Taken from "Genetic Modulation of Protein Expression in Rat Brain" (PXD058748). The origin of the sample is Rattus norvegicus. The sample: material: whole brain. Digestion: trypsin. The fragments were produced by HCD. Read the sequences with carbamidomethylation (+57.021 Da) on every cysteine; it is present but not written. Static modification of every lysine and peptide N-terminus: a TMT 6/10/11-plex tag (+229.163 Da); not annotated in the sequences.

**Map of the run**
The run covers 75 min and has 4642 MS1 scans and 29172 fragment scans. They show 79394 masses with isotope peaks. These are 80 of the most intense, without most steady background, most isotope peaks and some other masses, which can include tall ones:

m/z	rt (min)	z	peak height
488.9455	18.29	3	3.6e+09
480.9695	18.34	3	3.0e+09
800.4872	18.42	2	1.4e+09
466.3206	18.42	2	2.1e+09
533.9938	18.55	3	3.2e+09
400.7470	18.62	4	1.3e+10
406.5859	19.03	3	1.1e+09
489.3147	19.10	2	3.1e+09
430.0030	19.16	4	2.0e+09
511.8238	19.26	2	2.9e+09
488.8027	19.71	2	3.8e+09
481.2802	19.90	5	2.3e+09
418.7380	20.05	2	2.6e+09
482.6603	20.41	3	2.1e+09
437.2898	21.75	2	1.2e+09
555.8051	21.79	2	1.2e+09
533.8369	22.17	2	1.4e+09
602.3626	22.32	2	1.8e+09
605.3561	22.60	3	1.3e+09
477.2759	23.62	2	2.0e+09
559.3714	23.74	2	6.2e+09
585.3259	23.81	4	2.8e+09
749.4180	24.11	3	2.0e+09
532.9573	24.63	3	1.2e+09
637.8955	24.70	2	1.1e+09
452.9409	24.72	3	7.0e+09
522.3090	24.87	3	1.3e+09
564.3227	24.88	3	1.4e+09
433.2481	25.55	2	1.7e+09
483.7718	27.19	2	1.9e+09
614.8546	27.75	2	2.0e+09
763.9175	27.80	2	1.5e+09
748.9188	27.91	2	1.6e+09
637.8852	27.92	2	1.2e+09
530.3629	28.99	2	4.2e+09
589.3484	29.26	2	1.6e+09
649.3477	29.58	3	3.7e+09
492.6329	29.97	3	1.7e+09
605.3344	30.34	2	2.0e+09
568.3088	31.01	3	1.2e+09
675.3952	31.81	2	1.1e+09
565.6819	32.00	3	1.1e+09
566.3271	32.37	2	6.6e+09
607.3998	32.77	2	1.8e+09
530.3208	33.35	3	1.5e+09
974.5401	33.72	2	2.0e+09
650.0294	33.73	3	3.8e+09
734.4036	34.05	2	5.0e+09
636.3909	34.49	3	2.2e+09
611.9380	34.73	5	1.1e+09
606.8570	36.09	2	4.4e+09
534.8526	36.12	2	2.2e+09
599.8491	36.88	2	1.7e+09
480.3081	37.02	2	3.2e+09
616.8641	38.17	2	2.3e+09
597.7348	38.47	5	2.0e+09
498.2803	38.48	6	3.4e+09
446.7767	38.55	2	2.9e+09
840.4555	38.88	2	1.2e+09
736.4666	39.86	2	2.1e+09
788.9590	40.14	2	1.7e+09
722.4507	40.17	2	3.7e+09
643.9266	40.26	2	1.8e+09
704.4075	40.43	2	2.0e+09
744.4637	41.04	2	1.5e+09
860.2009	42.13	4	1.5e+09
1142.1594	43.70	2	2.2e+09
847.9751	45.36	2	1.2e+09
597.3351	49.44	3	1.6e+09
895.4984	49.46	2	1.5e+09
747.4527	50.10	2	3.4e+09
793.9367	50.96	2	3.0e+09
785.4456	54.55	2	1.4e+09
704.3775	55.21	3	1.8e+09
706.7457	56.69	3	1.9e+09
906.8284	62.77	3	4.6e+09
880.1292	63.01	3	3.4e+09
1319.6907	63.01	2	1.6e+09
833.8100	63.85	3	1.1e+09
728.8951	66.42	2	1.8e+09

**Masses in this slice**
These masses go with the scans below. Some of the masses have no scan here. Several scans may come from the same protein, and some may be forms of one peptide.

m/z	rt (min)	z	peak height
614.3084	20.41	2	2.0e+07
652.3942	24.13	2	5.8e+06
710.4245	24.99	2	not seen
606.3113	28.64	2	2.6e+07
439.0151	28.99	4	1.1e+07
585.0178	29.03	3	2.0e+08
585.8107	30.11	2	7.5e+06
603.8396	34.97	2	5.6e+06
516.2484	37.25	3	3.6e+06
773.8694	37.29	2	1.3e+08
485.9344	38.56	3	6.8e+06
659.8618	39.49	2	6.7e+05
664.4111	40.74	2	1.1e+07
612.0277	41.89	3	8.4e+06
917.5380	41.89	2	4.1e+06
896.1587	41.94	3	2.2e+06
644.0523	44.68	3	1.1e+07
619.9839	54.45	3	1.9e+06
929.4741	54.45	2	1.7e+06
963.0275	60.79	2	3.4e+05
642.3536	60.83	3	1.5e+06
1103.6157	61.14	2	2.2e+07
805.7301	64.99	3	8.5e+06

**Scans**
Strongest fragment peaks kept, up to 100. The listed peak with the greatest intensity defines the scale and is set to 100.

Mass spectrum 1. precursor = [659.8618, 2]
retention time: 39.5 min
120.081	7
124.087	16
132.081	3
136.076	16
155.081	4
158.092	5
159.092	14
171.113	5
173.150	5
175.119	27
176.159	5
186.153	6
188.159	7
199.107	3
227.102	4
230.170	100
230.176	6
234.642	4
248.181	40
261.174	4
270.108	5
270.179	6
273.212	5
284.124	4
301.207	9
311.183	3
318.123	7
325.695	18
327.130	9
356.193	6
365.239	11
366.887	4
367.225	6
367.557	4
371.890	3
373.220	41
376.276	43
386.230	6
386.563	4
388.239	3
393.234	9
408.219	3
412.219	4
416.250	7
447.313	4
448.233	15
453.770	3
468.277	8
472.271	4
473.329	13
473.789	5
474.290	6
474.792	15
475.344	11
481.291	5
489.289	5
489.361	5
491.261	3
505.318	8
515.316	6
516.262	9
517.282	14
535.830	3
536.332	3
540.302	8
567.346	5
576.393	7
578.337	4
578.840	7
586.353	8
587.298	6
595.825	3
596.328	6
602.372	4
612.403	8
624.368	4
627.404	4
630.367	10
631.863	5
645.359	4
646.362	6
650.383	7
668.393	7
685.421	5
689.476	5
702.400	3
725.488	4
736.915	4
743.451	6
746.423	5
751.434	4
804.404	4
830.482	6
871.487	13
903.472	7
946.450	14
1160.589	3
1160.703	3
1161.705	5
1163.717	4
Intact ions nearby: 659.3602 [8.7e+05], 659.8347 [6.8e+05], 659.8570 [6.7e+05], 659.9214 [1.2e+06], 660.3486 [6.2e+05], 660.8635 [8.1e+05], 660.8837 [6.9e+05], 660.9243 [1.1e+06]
Peptide candidates:
1. WVAVADICR | 0.90
Ion assignments: y1-NH3 (158.092), imm. W (159.092), y1 (175.119), whole tag (230.170), y2-NH3 (318.123), b1 (416.250), y3 (448.233), b2 (515.316), b3 (586.353), b4 (685.421), y7 (804.404), b6 (871.487), y8 (903.472)
Probably co-isolated: ASEILSLK/2 at m/z 659.92, with y1 (376.276), b2 (388.239), y2 (489.361), b3 (517.282), y3 (576.393), b4 (630.367), y4 (689.476), b5 (743.451), b6 (830.482)

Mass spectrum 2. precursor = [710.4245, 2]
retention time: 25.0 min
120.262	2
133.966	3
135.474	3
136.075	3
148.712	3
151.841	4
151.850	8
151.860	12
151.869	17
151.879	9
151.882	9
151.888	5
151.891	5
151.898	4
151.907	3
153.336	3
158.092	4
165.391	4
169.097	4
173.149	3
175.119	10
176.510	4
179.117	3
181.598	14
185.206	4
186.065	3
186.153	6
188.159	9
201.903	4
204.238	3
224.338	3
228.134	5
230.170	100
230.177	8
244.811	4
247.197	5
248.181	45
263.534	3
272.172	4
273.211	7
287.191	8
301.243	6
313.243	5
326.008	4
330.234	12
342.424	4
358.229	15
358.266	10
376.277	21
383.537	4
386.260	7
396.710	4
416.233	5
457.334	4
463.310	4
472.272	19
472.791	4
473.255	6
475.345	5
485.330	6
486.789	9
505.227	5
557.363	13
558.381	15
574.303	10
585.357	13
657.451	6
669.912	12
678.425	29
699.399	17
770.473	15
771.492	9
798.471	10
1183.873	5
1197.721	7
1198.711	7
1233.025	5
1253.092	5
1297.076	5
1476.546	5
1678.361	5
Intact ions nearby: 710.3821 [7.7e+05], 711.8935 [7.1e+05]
Peptide candidates:
1. QNINVM[+15.9949]VK | 0.99
Ion assignments: whole tag (230.170), a1 (330.234), b1 (358.229), y1-H2O (358.266), y1 (376.277), y2-H2O (457.334), b2 (472.272), y2 (475.345), a3 (557.363), y3-CH4SO (558.381), b3 (585.357), y4-CH4SO (657.451), parent-CH4SO²⁺ (678.425), b4 (699.399), a5 (770.473), y5-CH4SO (771.492), b5 (798.471)

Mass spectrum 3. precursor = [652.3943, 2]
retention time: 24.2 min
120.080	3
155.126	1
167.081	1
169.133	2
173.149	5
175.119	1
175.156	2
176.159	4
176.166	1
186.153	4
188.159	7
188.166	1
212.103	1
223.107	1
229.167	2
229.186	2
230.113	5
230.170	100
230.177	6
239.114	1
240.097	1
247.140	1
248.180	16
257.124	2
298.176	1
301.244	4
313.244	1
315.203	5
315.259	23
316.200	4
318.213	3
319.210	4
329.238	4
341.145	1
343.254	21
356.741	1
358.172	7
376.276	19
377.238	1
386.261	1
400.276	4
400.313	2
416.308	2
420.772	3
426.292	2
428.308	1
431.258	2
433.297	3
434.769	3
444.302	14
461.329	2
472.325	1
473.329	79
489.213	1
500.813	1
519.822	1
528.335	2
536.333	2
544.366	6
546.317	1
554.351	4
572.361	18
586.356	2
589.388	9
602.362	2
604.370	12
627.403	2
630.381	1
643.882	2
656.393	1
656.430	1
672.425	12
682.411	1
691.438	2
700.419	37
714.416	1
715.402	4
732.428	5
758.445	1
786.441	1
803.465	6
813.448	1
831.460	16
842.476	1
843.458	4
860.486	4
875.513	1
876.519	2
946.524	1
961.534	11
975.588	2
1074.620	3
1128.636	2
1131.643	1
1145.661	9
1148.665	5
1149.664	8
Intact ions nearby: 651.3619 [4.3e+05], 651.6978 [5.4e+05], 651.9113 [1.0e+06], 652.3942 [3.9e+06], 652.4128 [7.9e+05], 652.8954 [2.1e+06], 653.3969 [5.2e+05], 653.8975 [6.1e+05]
Peptide candidates:
1. ITQQMPK | 0.99
Ion assignments: int. TQ-H2O (212.103), int. TQ (230.113), whole tag (230.170), int. QQ (257.124), a1 (315.259), b1 (343.254), int. TQQ (358.172), y1 (376.276), a2 (416.308), b2-H2O (426.292), b2 (444.302), y2 (473.329), int. TQQM (489.213), a3 (544.366), b3-H2O (554.351), b3 (572.361), y3-H2O (586.356), y3 (604.370), parent-NH3²⁺ (643.882), a4 (672.425), b4-H2O (682.411), b4 (700.419), y4-H2O (714.416), y4-NH3 (715.402), y4 (732.428), a5 (803.465), b5-H2O (813.448), b5 (831.460), y5-NH3 (843.458), y5 (860.486), y6 (961.534)

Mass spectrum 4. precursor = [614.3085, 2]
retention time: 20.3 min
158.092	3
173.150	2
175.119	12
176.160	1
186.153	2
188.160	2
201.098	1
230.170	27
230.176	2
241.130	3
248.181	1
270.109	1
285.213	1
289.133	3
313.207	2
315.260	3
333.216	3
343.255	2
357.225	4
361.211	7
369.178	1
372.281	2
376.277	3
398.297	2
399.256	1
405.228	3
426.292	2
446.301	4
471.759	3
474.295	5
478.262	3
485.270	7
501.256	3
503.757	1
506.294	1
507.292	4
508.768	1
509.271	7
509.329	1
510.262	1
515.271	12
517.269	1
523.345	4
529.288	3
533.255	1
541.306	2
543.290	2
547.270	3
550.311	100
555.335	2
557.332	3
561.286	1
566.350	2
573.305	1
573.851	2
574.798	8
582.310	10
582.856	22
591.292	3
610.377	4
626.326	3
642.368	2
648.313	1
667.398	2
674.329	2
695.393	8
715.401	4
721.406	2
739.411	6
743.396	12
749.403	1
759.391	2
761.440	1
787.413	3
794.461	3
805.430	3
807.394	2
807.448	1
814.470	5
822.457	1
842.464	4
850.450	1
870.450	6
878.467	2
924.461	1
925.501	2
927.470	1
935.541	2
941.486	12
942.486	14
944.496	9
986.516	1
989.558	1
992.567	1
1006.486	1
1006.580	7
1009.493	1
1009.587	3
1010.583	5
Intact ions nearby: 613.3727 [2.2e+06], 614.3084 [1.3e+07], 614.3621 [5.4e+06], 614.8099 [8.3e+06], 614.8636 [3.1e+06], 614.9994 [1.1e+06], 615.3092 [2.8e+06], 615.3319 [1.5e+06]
Peptide candidates:
1. MLM[+15.9949]GEVM[+15.9949]R | 0.80
2. M[+15.9949]LM[+15.9949]GEVMR | 0.10
Ion assignments for the first candidate: y1-NH3 (158.092), y1 (175.119), whole tag (230.170), a1 (333.216), y3-CH4SO (357.225), b1 (361.211), a2 (446.301), b2 (474.295), y5-CH4SO (543.290), b3-CH4SO (557.332), parent-CH4SO²⁺ (582.310), b5-CH4SO (743.396), b5 (807.394), b6-CH4SO (842.464)

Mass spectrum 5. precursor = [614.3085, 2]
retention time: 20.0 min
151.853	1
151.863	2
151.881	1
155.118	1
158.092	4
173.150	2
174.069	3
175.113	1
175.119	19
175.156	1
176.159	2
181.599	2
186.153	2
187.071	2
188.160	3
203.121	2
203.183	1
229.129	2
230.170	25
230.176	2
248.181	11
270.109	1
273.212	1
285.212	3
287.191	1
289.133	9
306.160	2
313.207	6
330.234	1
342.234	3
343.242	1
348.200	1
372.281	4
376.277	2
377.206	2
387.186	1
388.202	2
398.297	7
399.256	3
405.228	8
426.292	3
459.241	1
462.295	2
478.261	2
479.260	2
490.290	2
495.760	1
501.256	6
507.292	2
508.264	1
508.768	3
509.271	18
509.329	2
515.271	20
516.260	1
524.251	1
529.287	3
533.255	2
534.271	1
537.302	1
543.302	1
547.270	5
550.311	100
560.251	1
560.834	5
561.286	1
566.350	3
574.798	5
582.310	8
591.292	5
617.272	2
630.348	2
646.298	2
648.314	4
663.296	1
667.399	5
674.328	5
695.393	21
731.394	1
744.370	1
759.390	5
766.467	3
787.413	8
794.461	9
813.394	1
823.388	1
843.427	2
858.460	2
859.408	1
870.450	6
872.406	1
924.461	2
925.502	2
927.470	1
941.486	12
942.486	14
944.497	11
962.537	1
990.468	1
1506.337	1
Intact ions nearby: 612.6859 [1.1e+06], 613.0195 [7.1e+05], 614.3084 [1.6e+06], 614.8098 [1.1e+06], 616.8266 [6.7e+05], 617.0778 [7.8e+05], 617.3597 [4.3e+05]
Peptide candidates:
1. M[+15.9949]LM[+15.9949]GEVMR | 0.90
Ion assignments: y1-NH3 (158.092), y1 (175.119), whole tag (230.170), y2-NH3 (289.133), y2 (306.160), b1 (377.206), y3-NH3 (388.202), y3 (405.228), b2-CH4SO (426.292), a2 (462.295), b2 (490.290), y4-H2O (516.260), y4 (534.271), parent-CH4SO²⁺ (582.310), y5 (591.292), b4-CH4SO (630.348), y6-CH4SO (674.328), b5-CH4SO (759.390), y7-CH4SO (787.413), b5 (823.388), b6-CH4SO (858.460)

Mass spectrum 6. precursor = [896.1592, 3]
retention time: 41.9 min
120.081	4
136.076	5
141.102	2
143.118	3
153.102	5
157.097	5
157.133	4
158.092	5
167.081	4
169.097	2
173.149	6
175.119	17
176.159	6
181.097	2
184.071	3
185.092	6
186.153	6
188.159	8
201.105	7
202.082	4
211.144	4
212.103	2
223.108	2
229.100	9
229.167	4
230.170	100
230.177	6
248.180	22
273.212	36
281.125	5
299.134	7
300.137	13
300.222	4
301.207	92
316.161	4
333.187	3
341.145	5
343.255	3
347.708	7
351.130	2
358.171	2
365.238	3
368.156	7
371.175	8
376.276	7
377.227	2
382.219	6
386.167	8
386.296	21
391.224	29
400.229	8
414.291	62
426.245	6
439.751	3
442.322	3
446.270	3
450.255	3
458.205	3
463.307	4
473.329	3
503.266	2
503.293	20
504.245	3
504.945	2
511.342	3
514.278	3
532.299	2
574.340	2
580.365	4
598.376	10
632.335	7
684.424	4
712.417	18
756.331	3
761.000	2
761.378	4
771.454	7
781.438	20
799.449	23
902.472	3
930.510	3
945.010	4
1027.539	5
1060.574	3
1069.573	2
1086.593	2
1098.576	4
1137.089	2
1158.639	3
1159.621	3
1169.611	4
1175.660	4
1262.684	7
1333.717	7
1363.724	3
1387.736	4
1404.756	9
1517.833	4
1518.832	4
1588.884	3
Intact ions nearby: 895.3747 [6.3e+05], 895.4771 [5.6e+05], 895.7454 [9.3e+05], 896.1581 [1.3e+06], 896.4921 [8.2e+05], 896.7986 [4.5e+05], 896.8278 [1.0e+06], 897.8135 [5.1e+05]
Peptide candidates:
1. ALPSNSPMAALAASGKEEGLSAR | 0.99
Ion assignments: int. PS-CO (157.097), y1-NH3 (158.092), int. PS-H2O (167.081), y1 (175.119), int. SN-H2O (184.071), int. PS (185.092), int. PM-CO (201.105), int. SN (202.082), int. LP (211.144), int. PM (229.100), whole tag (230.170), a1 (273.212), int. PSN-H2O (281.125), int. PSN (299.134), int. PMA (300.137), b1 (301.207), y3-NH3 (316.161), y3 (333.187), int. PMAA (371.175), int. PSNS (386.167), a2 (386.296), b2 (414.291), y4 (446.270), y5 (503.293), b3 (511.342), b4-H2O (580.365), b4 (598.376), y6 (632.335), a5 (684.424), b5 (712.417), y7 (761.378), a6 (771.454), b6-H2O (781.438), b6 (799.449), b8 (1027.539), b9 (1098.576), y21²⁺ (1137.089), y9-NH3 (1158.639), b10 (1169.611), y9 (1175.660), y10 (1262.684), y11 (1333.717), y12-NH3 (1387.736), y12 (1404.756), y13 (1517.833), y13+i (1518.832), y14 (1588.884)

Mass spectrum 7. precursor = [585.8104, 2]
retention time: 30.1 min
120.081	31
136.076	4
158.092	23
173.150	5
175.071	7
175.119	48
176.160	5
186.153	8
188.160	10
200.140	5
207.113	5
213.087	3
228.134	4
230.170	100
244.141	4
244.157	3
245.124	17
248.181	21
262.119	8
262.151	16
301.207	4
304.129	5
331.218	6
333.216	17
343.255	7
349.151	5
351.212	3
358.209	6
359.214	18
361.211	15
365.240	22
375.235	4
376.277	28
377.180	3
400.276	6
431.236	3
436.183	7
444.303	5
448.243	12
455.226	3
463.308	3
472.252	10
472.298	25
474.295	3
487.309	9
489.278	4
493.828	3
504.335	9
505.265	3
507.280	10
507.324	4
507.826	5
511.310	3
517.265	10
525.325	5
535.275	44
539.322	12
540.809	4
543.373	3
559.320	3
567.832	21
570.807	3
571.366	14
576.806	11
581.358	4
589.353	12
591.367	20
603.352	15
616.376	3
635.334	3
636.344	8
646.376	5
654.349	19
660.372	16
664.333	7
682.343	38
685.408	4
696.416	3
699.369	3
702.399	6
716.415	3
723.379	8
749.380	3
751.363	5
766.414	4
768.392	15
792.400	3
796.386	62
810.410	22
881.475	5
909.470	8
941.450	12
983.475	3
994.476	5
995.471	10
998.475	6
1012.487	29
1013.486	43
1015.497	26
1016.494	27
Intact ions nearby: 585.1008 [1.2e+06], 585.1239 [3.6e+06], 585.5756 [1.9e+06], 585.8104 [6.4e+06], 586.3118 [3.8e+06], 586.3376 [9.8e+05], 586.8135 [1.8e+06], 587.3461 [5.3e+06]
Peptide candidates:
1. MSSFNLSR | 0.99
Ion assignments: imm. F (120.081), y1-NH3 (158.092), y1 (175.119), whole tag (230.170), y2-H2O (244.141), y2-NH3 (245.124), y2 (262.151), a1 (333.216), int. SFN (349.151), y3-NH3 (358.209), b1 (361.211), y3 (375.235), int. SSFN (436.183), b2 (448.243), y4-NH3 (472.252), y4 (489.278), a3 (507.280), b3-H2O (517.265), b3 (535.275), parent-H2O²⁺ (576.806), y5 (636.344), a4 (654.349), b4-H2O (664.333), b4 (682.343), y6 (723.379), a5 (768.392), y7-H2O (792.400), b5 (796.386), y7 (810.410), a6 (881.475), b6 (909.470)

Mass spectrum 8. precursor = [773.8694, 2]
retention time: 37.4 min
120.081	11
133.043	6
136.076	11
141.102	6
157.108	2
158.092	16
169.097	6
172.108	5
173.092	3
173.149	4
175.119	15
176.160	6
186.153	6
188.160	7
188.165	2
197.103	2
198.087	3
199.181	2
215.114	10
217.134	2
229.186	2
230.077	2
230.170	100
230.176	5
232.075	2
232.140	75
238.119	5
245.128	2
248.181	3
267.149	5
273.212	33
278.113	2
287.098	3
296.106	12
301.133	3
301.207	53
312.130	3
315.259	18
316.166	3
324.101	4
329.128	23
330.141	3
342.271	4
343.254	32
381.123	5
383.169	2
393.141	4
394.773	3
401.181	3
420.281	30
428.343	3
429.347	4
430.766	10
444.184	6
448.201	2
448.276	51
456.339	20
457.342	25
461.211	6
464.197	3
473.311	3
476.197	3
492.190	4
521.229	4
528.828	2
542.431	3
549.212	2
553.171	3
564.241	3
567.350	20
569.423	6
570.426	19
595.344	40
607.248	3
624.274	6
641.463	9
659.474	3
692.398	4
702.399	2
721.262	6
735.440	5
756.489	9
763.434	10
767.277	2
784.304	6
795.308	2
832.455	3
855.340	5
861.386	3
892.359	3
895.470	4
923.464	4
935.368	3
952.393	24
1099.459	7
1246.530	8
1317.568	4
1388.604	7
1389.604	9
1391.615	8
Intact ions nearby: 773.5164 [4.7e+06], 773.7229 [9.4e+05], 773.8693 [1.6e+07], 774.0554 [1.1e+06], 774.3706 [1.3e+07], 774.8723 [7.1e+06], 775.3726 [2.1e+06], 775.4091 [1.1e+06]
Peptide candidates:
1. AFFPACYGGDGR | 0.99
Ion assignments: imm. F (120.081), imm. C(cam) (133.043), imm. Y (136.076), int. PA-CO (141.102), y1-H2O (157.108), y1-NH3 (158.092), int. PA (169.097), y1 (175.119), y2-NH3 (215.114), int. FP-CO (217.134), int. GGD (230.077), whole tag (230.170), int. AC (232.075), y2 (232.140), int. FP (245.128), a1 (273.212), int. YGG (278.113), int. GGDG (287.098), int. CY-CO (296.106), b1 (301.207), int. FPA (316.166), int. CY (324.101), int. PAC (329.128), y3-NH3 (330.141), int. CYG (381.123), int. YGGD (393.141), a2 (420.281), y5-NH3 (444.184), b2 (448.276), y5 (461.211), int. FPAC (476.197), int. PACY (492.190), int. PACYG (549.212), a3 (567.350), b3 (595.344), y6-NH3 (607.248), y6 (624.274), b4 (692.398), a5 (735.440), b5 (763.434), y7-NH3 (767.277), y7 (784.304), y8 (855.340), a6 (895.470), b6 (923.464), y9-NH3 (935.368), y9 (952.393), y10 (1099.459), y11 (1246.530)

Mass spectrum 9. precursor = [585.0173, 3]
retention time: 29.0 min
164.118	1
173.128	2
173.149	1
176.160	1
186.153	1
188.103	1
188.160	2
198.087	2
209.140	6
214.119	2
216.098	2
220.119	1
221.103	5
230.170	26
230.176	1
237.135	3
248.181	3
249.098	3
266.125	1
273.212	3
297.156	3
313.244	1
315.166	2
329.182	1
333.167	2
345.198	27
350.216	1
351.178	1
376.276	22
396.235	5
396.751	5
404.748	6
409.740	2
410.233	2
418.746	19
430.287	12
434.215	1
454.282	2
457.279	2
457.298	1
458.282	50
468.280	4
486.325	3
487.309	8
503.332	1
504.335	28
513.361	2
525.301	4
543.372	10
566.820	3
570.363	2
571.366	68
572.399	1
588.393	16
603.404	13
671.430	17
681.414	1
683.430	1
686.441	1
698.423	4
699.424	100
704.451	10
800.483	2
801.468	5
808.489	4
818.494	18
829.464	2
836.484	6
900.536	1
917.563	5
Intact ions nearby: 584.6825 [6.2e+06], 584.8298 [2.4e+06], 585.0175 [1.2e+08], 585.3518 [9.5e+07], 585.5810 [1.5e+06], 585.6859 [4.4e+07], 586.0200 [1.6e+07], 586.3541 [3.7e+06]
Peptide candidates:
1. DLLQHVNTVQK | 0.99
Ion assignments: int. NT-CO (188.103), int. NT-H2O (198.087), int. HV-CO (209.140), int. VN (214.119), int. NT (216.098), whole tag (230.170), int. HV (237.135), int. QH (266.125), int. VNT-H2O (297.156), int. VNT (315.166), int. TVQ (329.182), b1 (345.198), int. HVN (351.178), y1 (376.276), b5-H2O²⁺ (409.740), b5-NH3²⁺ (410.233), b5²⁺ (418.746), a2 (430.287), b2 (458.282), b6²⁺ (468.280), y2-H2O (486.325), y2-NH3 (487.309), y2 (504.335), b7²⁺ (525.301), a3 (543.372), b8-H2O²⁺ (566.820), b3 (571.366), y3 (603.404), a4 (671.430), b4-H2O (681.414), y4-H2O (686.441), b4 (699.424), y4 (704.451), y5-H2O (800.483), y5-NH3 (801.468), a5 (808.489), y5 (818.494), b5 (836.484), y6-NH3 (900.536), y6 (917.563)

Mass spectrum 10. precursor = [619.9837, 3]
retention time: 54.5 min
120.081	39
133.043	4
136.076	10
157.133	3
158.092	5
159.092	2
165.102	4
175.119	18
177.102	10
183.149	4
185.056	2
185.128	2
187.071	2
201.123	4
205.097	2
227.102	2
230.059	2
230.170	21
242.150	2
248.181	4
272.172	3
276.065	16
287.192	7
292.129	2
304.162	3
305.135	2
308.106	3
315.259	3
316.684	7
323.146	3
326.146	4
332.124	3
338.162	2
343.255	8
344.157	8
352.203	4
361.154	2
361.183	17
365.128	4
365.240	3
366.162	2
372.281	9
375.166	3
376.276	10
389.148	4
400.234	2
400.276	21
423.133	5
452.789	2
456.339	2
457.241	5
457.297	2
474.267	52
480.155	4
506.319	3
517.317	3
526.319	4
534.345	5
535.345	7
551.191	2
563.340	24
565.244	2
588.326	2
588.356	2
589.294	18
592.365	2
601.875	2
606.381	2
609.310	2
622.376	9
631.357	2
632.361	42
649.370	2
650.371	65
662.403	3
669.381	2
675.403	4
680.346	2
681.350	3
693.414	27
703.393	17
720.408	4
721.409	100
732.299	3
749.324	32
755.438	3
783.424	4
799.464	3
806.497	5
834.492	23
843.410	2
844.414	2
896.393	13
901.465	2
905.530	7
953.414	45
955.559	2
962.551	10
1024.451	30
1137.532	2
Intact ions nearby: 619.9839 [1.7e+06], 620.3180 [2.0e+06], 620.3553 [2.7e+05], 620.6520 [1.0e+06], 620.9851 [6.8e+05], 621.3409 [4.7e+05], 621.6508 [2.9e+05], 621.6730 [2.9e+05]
Peptide candidates:
1. GLYSALAGFCDIGER | 0.99
Ion assignments: imm. F (120.081), imm. C(cam) (133.043), imm. Y (136.076), int. AL-CO (157.133), y1-NH3 (158.092), y1 (175.119), int. GF-CO (177.102), int. AL (185.128), int. GE (187.071), int. GF (205.097), whole tag (230.170), int. LAG (242.150), int. CD (276.065), b1 (287.192), y2 (304.162), int. FC (308.106), y3-NH3 (344.157), y3 (361.183), int. GFC (365.128), y6-H2O²⁺ (366.162), a2 (372.281), y6²⁺ (375.166), int. CDI (389.148), b2 (400.276), int. FCD (423.133), y4-NH3 (457.241), y4 (474.267), int. GFCD (480.155), a3 (535.345), b3 (563.340), y5 (589.294), a4 (622.376), b4-H2O (632.361), b4 (650.371), a5 (693.414), b5-H2O (703.393), b5 (721.409), y6-NH3 (732.299), y6 (749.324), a6 (806.497), b6 (834.492), y7 (896.393), b7 (905.530), y8 (953.414), b8 (962.551), y9 (1024.451), y10 (1137.532)

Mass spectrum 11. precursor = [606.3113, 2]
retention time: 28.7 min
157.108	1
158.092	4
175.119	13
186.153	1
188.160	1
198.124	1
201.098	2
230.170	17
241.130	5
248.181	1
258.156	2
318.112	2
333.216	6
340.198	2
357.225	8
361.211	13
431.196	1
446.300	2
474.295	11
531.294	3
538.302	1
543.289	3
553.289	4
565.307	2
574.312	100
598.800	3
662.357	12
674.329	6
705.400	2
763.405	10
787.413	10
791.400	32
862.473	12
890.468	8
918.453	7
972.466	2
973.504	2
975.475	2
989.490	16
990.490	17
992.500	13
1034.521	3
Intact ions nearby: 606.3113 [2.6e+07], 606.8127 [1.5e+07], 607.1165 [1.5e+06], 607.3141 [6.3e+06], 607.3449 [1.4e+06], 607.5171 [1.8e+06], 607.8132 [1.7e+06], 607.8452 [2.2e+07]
Compared with scan 5, the neutral mass is about 15.99 Da lighter. Recurring here: scan 5's y1. Moved by the same mass: scan 5's b1 to 361.211, b2 to 474.295.
Peptide candidates:
1. MLMGEVM[+15.9949]R | 0.99
Ion assignments: y1-H2O (157.108), y1-NH3 (158.092), y1 (175.119), whole tag (230.170), y2-CH4SO (258.156), int. MGE (318.112), a1 (333.216), y3-CH4SO (357.225), b1 (361.211), int. LMGE (431.196), a2 (446.300), b2 (474.295), y5-CH4SO (543.289), parent-CH4SO²⁺ (574.312), b4 (662.357), y6-CH4SO (674.329), a5 (763.405), y7-CH4SO (787.413), b5 (791.400), a6 (862.473), b6 (890.468), b7-CH4SO (973.504)

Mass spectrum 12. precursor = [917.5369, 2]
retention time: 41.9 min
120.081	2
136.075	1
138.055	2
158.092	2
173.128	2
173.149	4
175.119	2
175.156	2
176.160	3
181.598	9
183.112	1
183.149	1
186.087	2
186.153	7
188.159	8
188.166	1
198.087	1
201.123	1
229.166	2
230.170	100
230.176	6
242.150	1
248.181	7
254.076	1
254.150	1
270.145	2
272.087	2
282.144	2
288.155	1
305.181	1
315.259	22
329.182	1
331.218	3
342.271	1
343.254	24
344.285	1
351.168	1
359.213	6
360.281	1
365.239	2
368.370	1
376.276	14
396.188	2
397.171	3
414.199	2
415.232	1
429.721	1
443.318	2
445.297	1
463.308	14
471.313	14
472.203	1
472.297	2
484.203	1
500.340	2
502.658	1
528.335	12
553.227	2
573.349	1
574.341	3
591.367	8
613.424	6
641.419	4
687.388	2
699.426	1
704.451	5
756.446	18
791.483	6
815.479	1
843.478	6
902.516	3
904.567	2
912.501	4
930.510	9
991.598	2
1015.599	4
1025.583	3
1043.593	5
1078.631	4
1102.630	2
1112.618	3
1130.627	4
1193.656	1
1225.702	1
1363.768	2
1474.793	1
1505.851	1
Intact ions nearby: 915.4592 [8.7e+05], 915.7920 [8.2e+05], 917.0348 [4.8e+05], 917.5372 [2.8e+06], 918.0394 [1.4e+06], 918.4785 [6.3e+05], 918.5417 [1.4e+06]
Peptide candidates:
1. IQGLDSSLSLQSK | 0.99
Ion assignments: int. QG-CO (158.092), int. SL-CO (173.128), int. SL-H2O (183.112), int. QG (186.087), int. SL (201.123), whole tag (230.170), int. LQ (242.150), int. SSL-H2O (270.145), int. SSL (288.155), a1 (315.259), int. SLQ (329.182), b1 (343.254), y1 (376.276), int. QGLD (414.199), a2 (443.318), y2-H2O (445.297), y2 (463.308), b2 (471.313), a3 (500.340), b3 (528.335), y3-NH3 (574.341), y3 (591.367), a4 (613.424), b4 (641.419), y4 (704.451), b5 (756.446), y5 (791.483), a6 (815.479), b6 (843.478), a7 (902.516), y6 (904.567), b7-H2O (912.501), b7 (930.510), y7 (991.598), a8 (1015.599), b8-H2O (1025.583), b8 (1043.593), y8 (1078.631), a9 (1102.630), b9-H2O (1112.618), b9 (1130.627), y9 (1193.656), b10-H2O (1225.702), y11 (1363.768), y12-NH3 (1474.793)

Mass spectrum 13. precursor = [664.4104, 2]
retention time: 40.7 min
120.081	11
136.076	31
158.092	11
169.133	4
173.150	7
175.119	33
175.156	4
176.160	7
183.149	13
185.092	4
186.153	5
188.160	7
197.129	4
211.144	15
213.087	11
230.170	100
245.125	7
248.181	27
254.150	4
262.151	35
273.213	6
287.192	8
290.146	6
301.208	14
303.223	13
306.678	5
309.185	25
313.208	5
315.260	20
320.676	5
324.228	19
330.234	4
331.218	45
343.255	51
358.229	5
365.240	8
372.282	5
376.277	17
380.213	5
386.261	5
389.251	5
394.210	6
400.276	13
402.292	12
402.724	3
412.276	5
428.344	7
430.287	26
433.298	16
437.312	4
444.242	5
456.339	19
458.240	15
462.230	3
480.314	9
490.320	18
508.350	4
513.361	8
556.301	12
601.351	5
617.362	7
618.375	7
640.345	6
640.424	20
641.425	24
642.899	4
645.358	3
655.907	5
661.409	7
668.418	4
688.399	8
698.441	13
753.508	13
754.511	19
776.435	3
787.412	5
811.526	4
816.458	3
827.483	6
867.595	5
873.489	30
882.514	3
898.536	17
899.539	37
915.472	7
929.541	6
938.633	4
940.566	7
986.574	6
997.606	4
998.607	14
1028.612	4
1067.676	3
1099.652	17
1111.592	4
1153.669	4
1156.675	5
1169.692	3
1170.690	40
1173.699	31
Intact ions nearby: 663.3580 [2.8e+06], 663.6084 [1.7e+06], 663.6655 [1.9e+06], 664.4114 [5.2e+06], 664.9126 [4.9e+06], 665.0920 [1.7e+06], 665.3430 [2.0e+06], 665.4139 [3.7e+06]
Peptide candidates:
1. TVPLLLAESR | 0.99
Ion assignments: y1-NH3 (158.092), y1 (175.119), whole tag (230.170), y2-NH3 (245.125), y2 (262.151), a1 (303.223), int. PLL (324.228), b1 (331.218), a2 (402.292), b2-H2O (412.276), b2 (430.287), int. PLLL (437.312), y4 (462.230), int. PLLLA (508.350), b4 (640.424), y6 (688.399), b5 (753.508), y8 (898.536), y9 (997.606)

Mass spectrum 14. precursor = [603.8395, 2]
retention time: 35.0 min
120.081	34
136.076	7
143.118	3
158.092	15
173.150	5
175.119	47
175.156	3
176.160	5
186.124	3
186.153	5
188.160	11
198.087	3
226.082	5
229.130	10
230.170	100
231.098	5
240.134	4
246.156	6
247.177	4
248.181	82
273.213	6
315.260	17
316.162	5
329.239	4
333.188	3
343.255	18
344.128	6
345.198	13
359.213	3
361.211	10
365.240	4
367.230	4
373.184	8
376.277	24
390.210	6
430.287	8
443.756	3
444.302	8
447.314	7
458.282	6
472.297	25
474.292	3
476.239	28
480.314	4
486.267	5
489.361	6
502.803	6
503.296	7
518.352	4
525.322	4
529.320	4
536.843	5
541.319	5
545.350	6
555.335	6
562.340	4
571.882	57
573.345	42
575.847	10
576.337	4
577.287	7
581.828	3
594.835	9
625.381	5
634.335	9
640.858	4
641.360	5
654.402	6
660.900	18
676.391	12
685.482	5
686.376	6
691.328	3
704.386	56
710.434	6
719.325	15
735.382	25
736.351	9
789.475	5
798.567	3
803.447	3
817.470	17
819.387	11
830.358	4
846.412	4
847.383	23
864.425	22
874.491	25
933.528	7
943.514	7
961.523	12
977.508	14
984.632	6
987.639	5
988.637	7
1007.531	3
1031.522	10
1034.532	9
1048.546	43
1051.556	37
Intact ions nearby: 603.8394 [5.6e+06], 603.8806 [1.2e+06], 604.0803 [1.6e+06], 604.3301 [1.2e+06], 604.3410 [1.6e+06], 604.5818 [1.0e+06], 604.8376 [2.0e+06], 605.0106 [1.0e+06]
Peptide candidates:
1. LETMLGSAR | 0.99
Ion assignments: y1-NH3 (158.092), y1 (175.119), y2-NH3 (229.130), whole tag (230.170), y2 (246.156), a1 (315.260), y3-NH3 (316.162), y3 (333.188), b1 (343.255), y4-NH3 (373.184), y4 (390.210), a2 (444.302), b2 (472.297), y5-NH3 (486.267), y5 (503.296), a3 (545.350), b3-H2O (555.335), b3 (573.345), parent-H2O²⁺ (594.835), y6 (634.335), a4 (676.391), b4-H2O (686.376), b4 (704.386), y7 (735.382), a5 (789.475), b5 (817.470), y8-H2O (846.412), y8 (864.425), b6 (874.491), a7 (933.528), b7-H2O (943.514), b7 (961.523)

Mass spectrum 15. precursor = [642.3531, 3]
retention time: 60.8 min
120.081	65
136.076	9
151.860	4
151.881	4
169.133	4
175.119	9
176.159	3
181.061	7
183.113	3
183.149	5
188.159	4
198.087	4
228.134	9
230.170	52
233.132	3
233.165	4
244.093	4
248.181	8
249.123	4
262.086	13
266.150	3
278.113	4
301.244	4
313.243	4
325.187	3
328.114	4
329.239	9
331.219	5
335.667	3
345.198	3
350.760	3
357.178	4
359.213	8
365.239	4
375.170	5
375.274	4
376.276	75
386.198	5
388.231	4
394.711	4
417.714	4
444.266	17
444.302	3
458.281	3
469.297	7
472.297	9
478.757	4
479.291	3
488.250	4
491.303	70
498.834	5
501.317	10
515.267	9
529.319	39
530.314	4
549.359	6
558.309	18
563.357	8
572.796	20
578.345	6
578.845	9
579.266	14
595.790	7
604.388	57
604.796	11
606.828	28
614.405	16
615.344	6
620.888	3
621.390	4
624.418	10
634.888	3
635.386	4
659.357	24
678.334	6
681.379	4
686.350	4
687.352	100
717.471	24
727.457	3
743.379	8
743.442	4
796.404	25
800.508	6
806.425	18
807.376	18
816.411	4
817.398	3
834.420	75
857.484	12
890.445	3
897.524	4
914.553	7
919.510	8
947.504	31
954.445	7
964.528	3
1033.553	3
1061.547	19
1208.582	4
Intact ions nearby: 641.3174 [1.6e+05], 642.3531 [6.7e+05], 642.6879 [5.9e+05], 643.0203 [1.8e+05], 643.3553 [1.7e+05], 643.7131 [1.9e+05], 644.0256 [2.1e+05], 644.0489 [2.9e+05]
Peptide candidates:
1. VDNEFLNM[+15.9949]LLDK | 0.99
Ion assignments: imm. F (120.081), int. LN (228.134), whole tag (230.170), int. NE (244.093), int. NM[+15.9949] (262.086), a1 (301.244), b1 (329.239), int. LNM[+15.9949] (375.170), y1 (376.276), b2 (444.266), y2 (491.303), a3 (530.314), b3 (558.309), y3 (604.388), a4 (659.357), b4 (687.352), y4 (717.471), y5-CH4SO (800.508), a5 (806.425), b5-H2O (816.411), b5-NH3 (817.398), b5 (834.420), y6-CH4SO (914.553), a6 (919.510), b6 (947.504), a7 (1033.553), b7 (1061.547), b8 (1208.582)

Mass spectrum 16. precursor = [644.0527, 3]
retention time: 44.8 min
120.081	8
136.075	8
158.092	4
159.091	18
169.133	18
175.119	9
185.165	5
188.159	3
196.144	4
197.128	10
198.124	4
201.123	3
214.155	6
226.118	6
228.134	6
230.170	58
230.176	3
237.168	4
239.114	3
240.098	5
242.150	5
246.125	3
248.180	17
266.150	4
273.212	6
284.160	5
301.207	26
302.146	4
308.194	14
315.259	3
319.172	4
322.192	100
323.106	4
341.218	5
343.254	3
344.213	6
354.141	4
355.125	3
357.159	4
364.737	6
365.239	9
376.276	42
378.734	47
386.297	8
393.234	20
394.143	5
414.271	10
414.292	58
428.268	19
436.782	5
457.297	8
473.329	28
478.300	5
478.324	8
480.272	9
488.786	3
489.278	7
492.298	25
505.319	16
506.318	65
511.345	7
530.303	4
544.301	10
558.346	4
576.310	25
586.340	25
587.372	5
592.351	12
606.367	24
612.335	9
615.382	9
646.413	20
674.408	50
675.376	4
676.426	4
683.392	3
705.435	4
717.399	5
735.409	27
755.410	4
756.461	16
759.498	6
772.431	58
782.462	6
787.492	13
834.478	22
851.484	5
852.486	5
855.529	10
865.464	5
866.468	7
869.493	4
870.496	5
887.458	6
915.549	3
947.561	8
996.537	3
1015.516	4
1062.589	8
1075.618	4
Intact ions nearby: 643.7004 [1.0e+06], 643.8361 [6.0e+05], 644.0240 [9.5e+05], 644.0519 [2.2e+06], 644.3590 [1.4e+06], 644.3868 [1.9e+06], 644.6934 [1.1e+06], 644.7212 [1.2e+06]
Peptide candidates:
1. YIHLVQIVETEK | 0.99
Ion assignments: imm. Y (136.075), whole tag (230.170), b3²⁺ (322.192), int. LVQ (341.218), a1 (365.239), y1 (376.276), b4²⁺ (378.734), b1 (393.234), b5²⁺ (428.268), a2 (478.324), b6²⁺ (492.298), y2 (505.319), b2 (506.318), y3 (606.367), a3 (615.382), y4-H2O (717.399), y4 (735.409), b4 (756.461), y5 (834.478), b5 (855.529), y6 (947.561), y7 (1075.618)

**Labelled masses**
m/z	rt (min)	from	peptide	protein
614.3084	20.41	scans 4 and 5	M[+15.9949]LM[+15.9949]GEVMR	Atp6v1d
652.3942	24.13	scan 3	ITQQMPK	a variant or close relative of Hdlbp
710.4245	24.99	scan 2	QNINVM[+15.9949]VK	Vps13c
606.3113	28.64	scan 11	MLMGEVM[+15.9949]R	Atp6v1d
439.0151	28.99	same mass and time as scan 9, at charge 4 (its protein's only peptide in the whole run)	DLLQHVNTVQK	Mgll (rests on one peptide)
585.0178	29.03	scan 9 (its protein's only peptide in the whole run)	DLLQHVNTVQK	Mgll (rests on one peptide)
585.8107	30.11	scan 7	MSSFNLSR	Vps13c
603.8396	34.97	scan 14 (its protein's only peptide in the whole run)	LETMLGSAR	Hap1 (rests on one peptide)
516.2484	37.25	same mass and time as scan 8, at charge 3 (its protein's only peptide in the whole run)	AFFPACYGGDGR	Slc32a1 (rests on one peptide)
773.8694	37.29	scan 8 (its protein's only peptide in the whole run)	AFFPACYGGDGR	Slc32a1 (rests on one peptide)
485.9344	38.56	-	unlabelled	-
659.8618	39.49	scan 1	WVAVADICR	Rasgrf2 (or a close relative)
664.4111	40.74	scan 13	TVPLLLAESR	Vps13c
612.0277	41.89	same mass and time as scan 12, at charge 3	IQGLDSSLSLQSK	Vps13c
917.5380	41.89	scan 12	IQGLDSSLSLQSK	Vps13c
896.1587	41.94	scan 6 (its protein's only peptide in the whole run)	ALPSNSPMAALAASGKEEGLSAR	Vapb (rests on one peptide)
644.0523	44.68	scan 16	YIHLVQIVETEK	Rasgrf2
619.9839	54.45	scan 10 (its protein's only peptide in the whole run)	GLYSALAGFCDIGER	Nudt13 (rests on one peptide)
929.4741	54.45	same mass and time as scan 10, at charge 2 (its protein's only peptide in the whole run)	GLYSALAGFCDIGER	Nudt13 (rests on one peptide)
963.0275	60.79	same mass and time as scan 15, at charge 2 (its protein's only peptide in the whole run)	VDNEFLNM[+15.9949]LLDK	Sugp2 (rests on one peptide)
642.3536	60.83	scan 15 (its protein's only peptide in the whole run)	VDNEFLNM[+15.9949]LLDK	Sugp2 (rests on one peptide)
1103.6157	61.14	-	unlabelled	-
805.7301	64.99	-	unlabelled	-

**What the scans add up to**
- Scans 1 and 16: 2 peptides of Ras-specific guanine nucleotide-releasing factor 2 (Rasgrf2, Q99JE4). These scans cover residues 147-158 and 1030-1038 of its 1190 residues. 1 of the peptides could also come from a close relative.
- Scans 2, 7, 12 and 13: 4 peptides of Vacuolar protein sorting 13 homolog C (Vps13c, A0A8I5ZMR7). These scans cover residues 1084-1096, 2163-2170, 2267-2276 and 2829-2836 of its 3718 residues.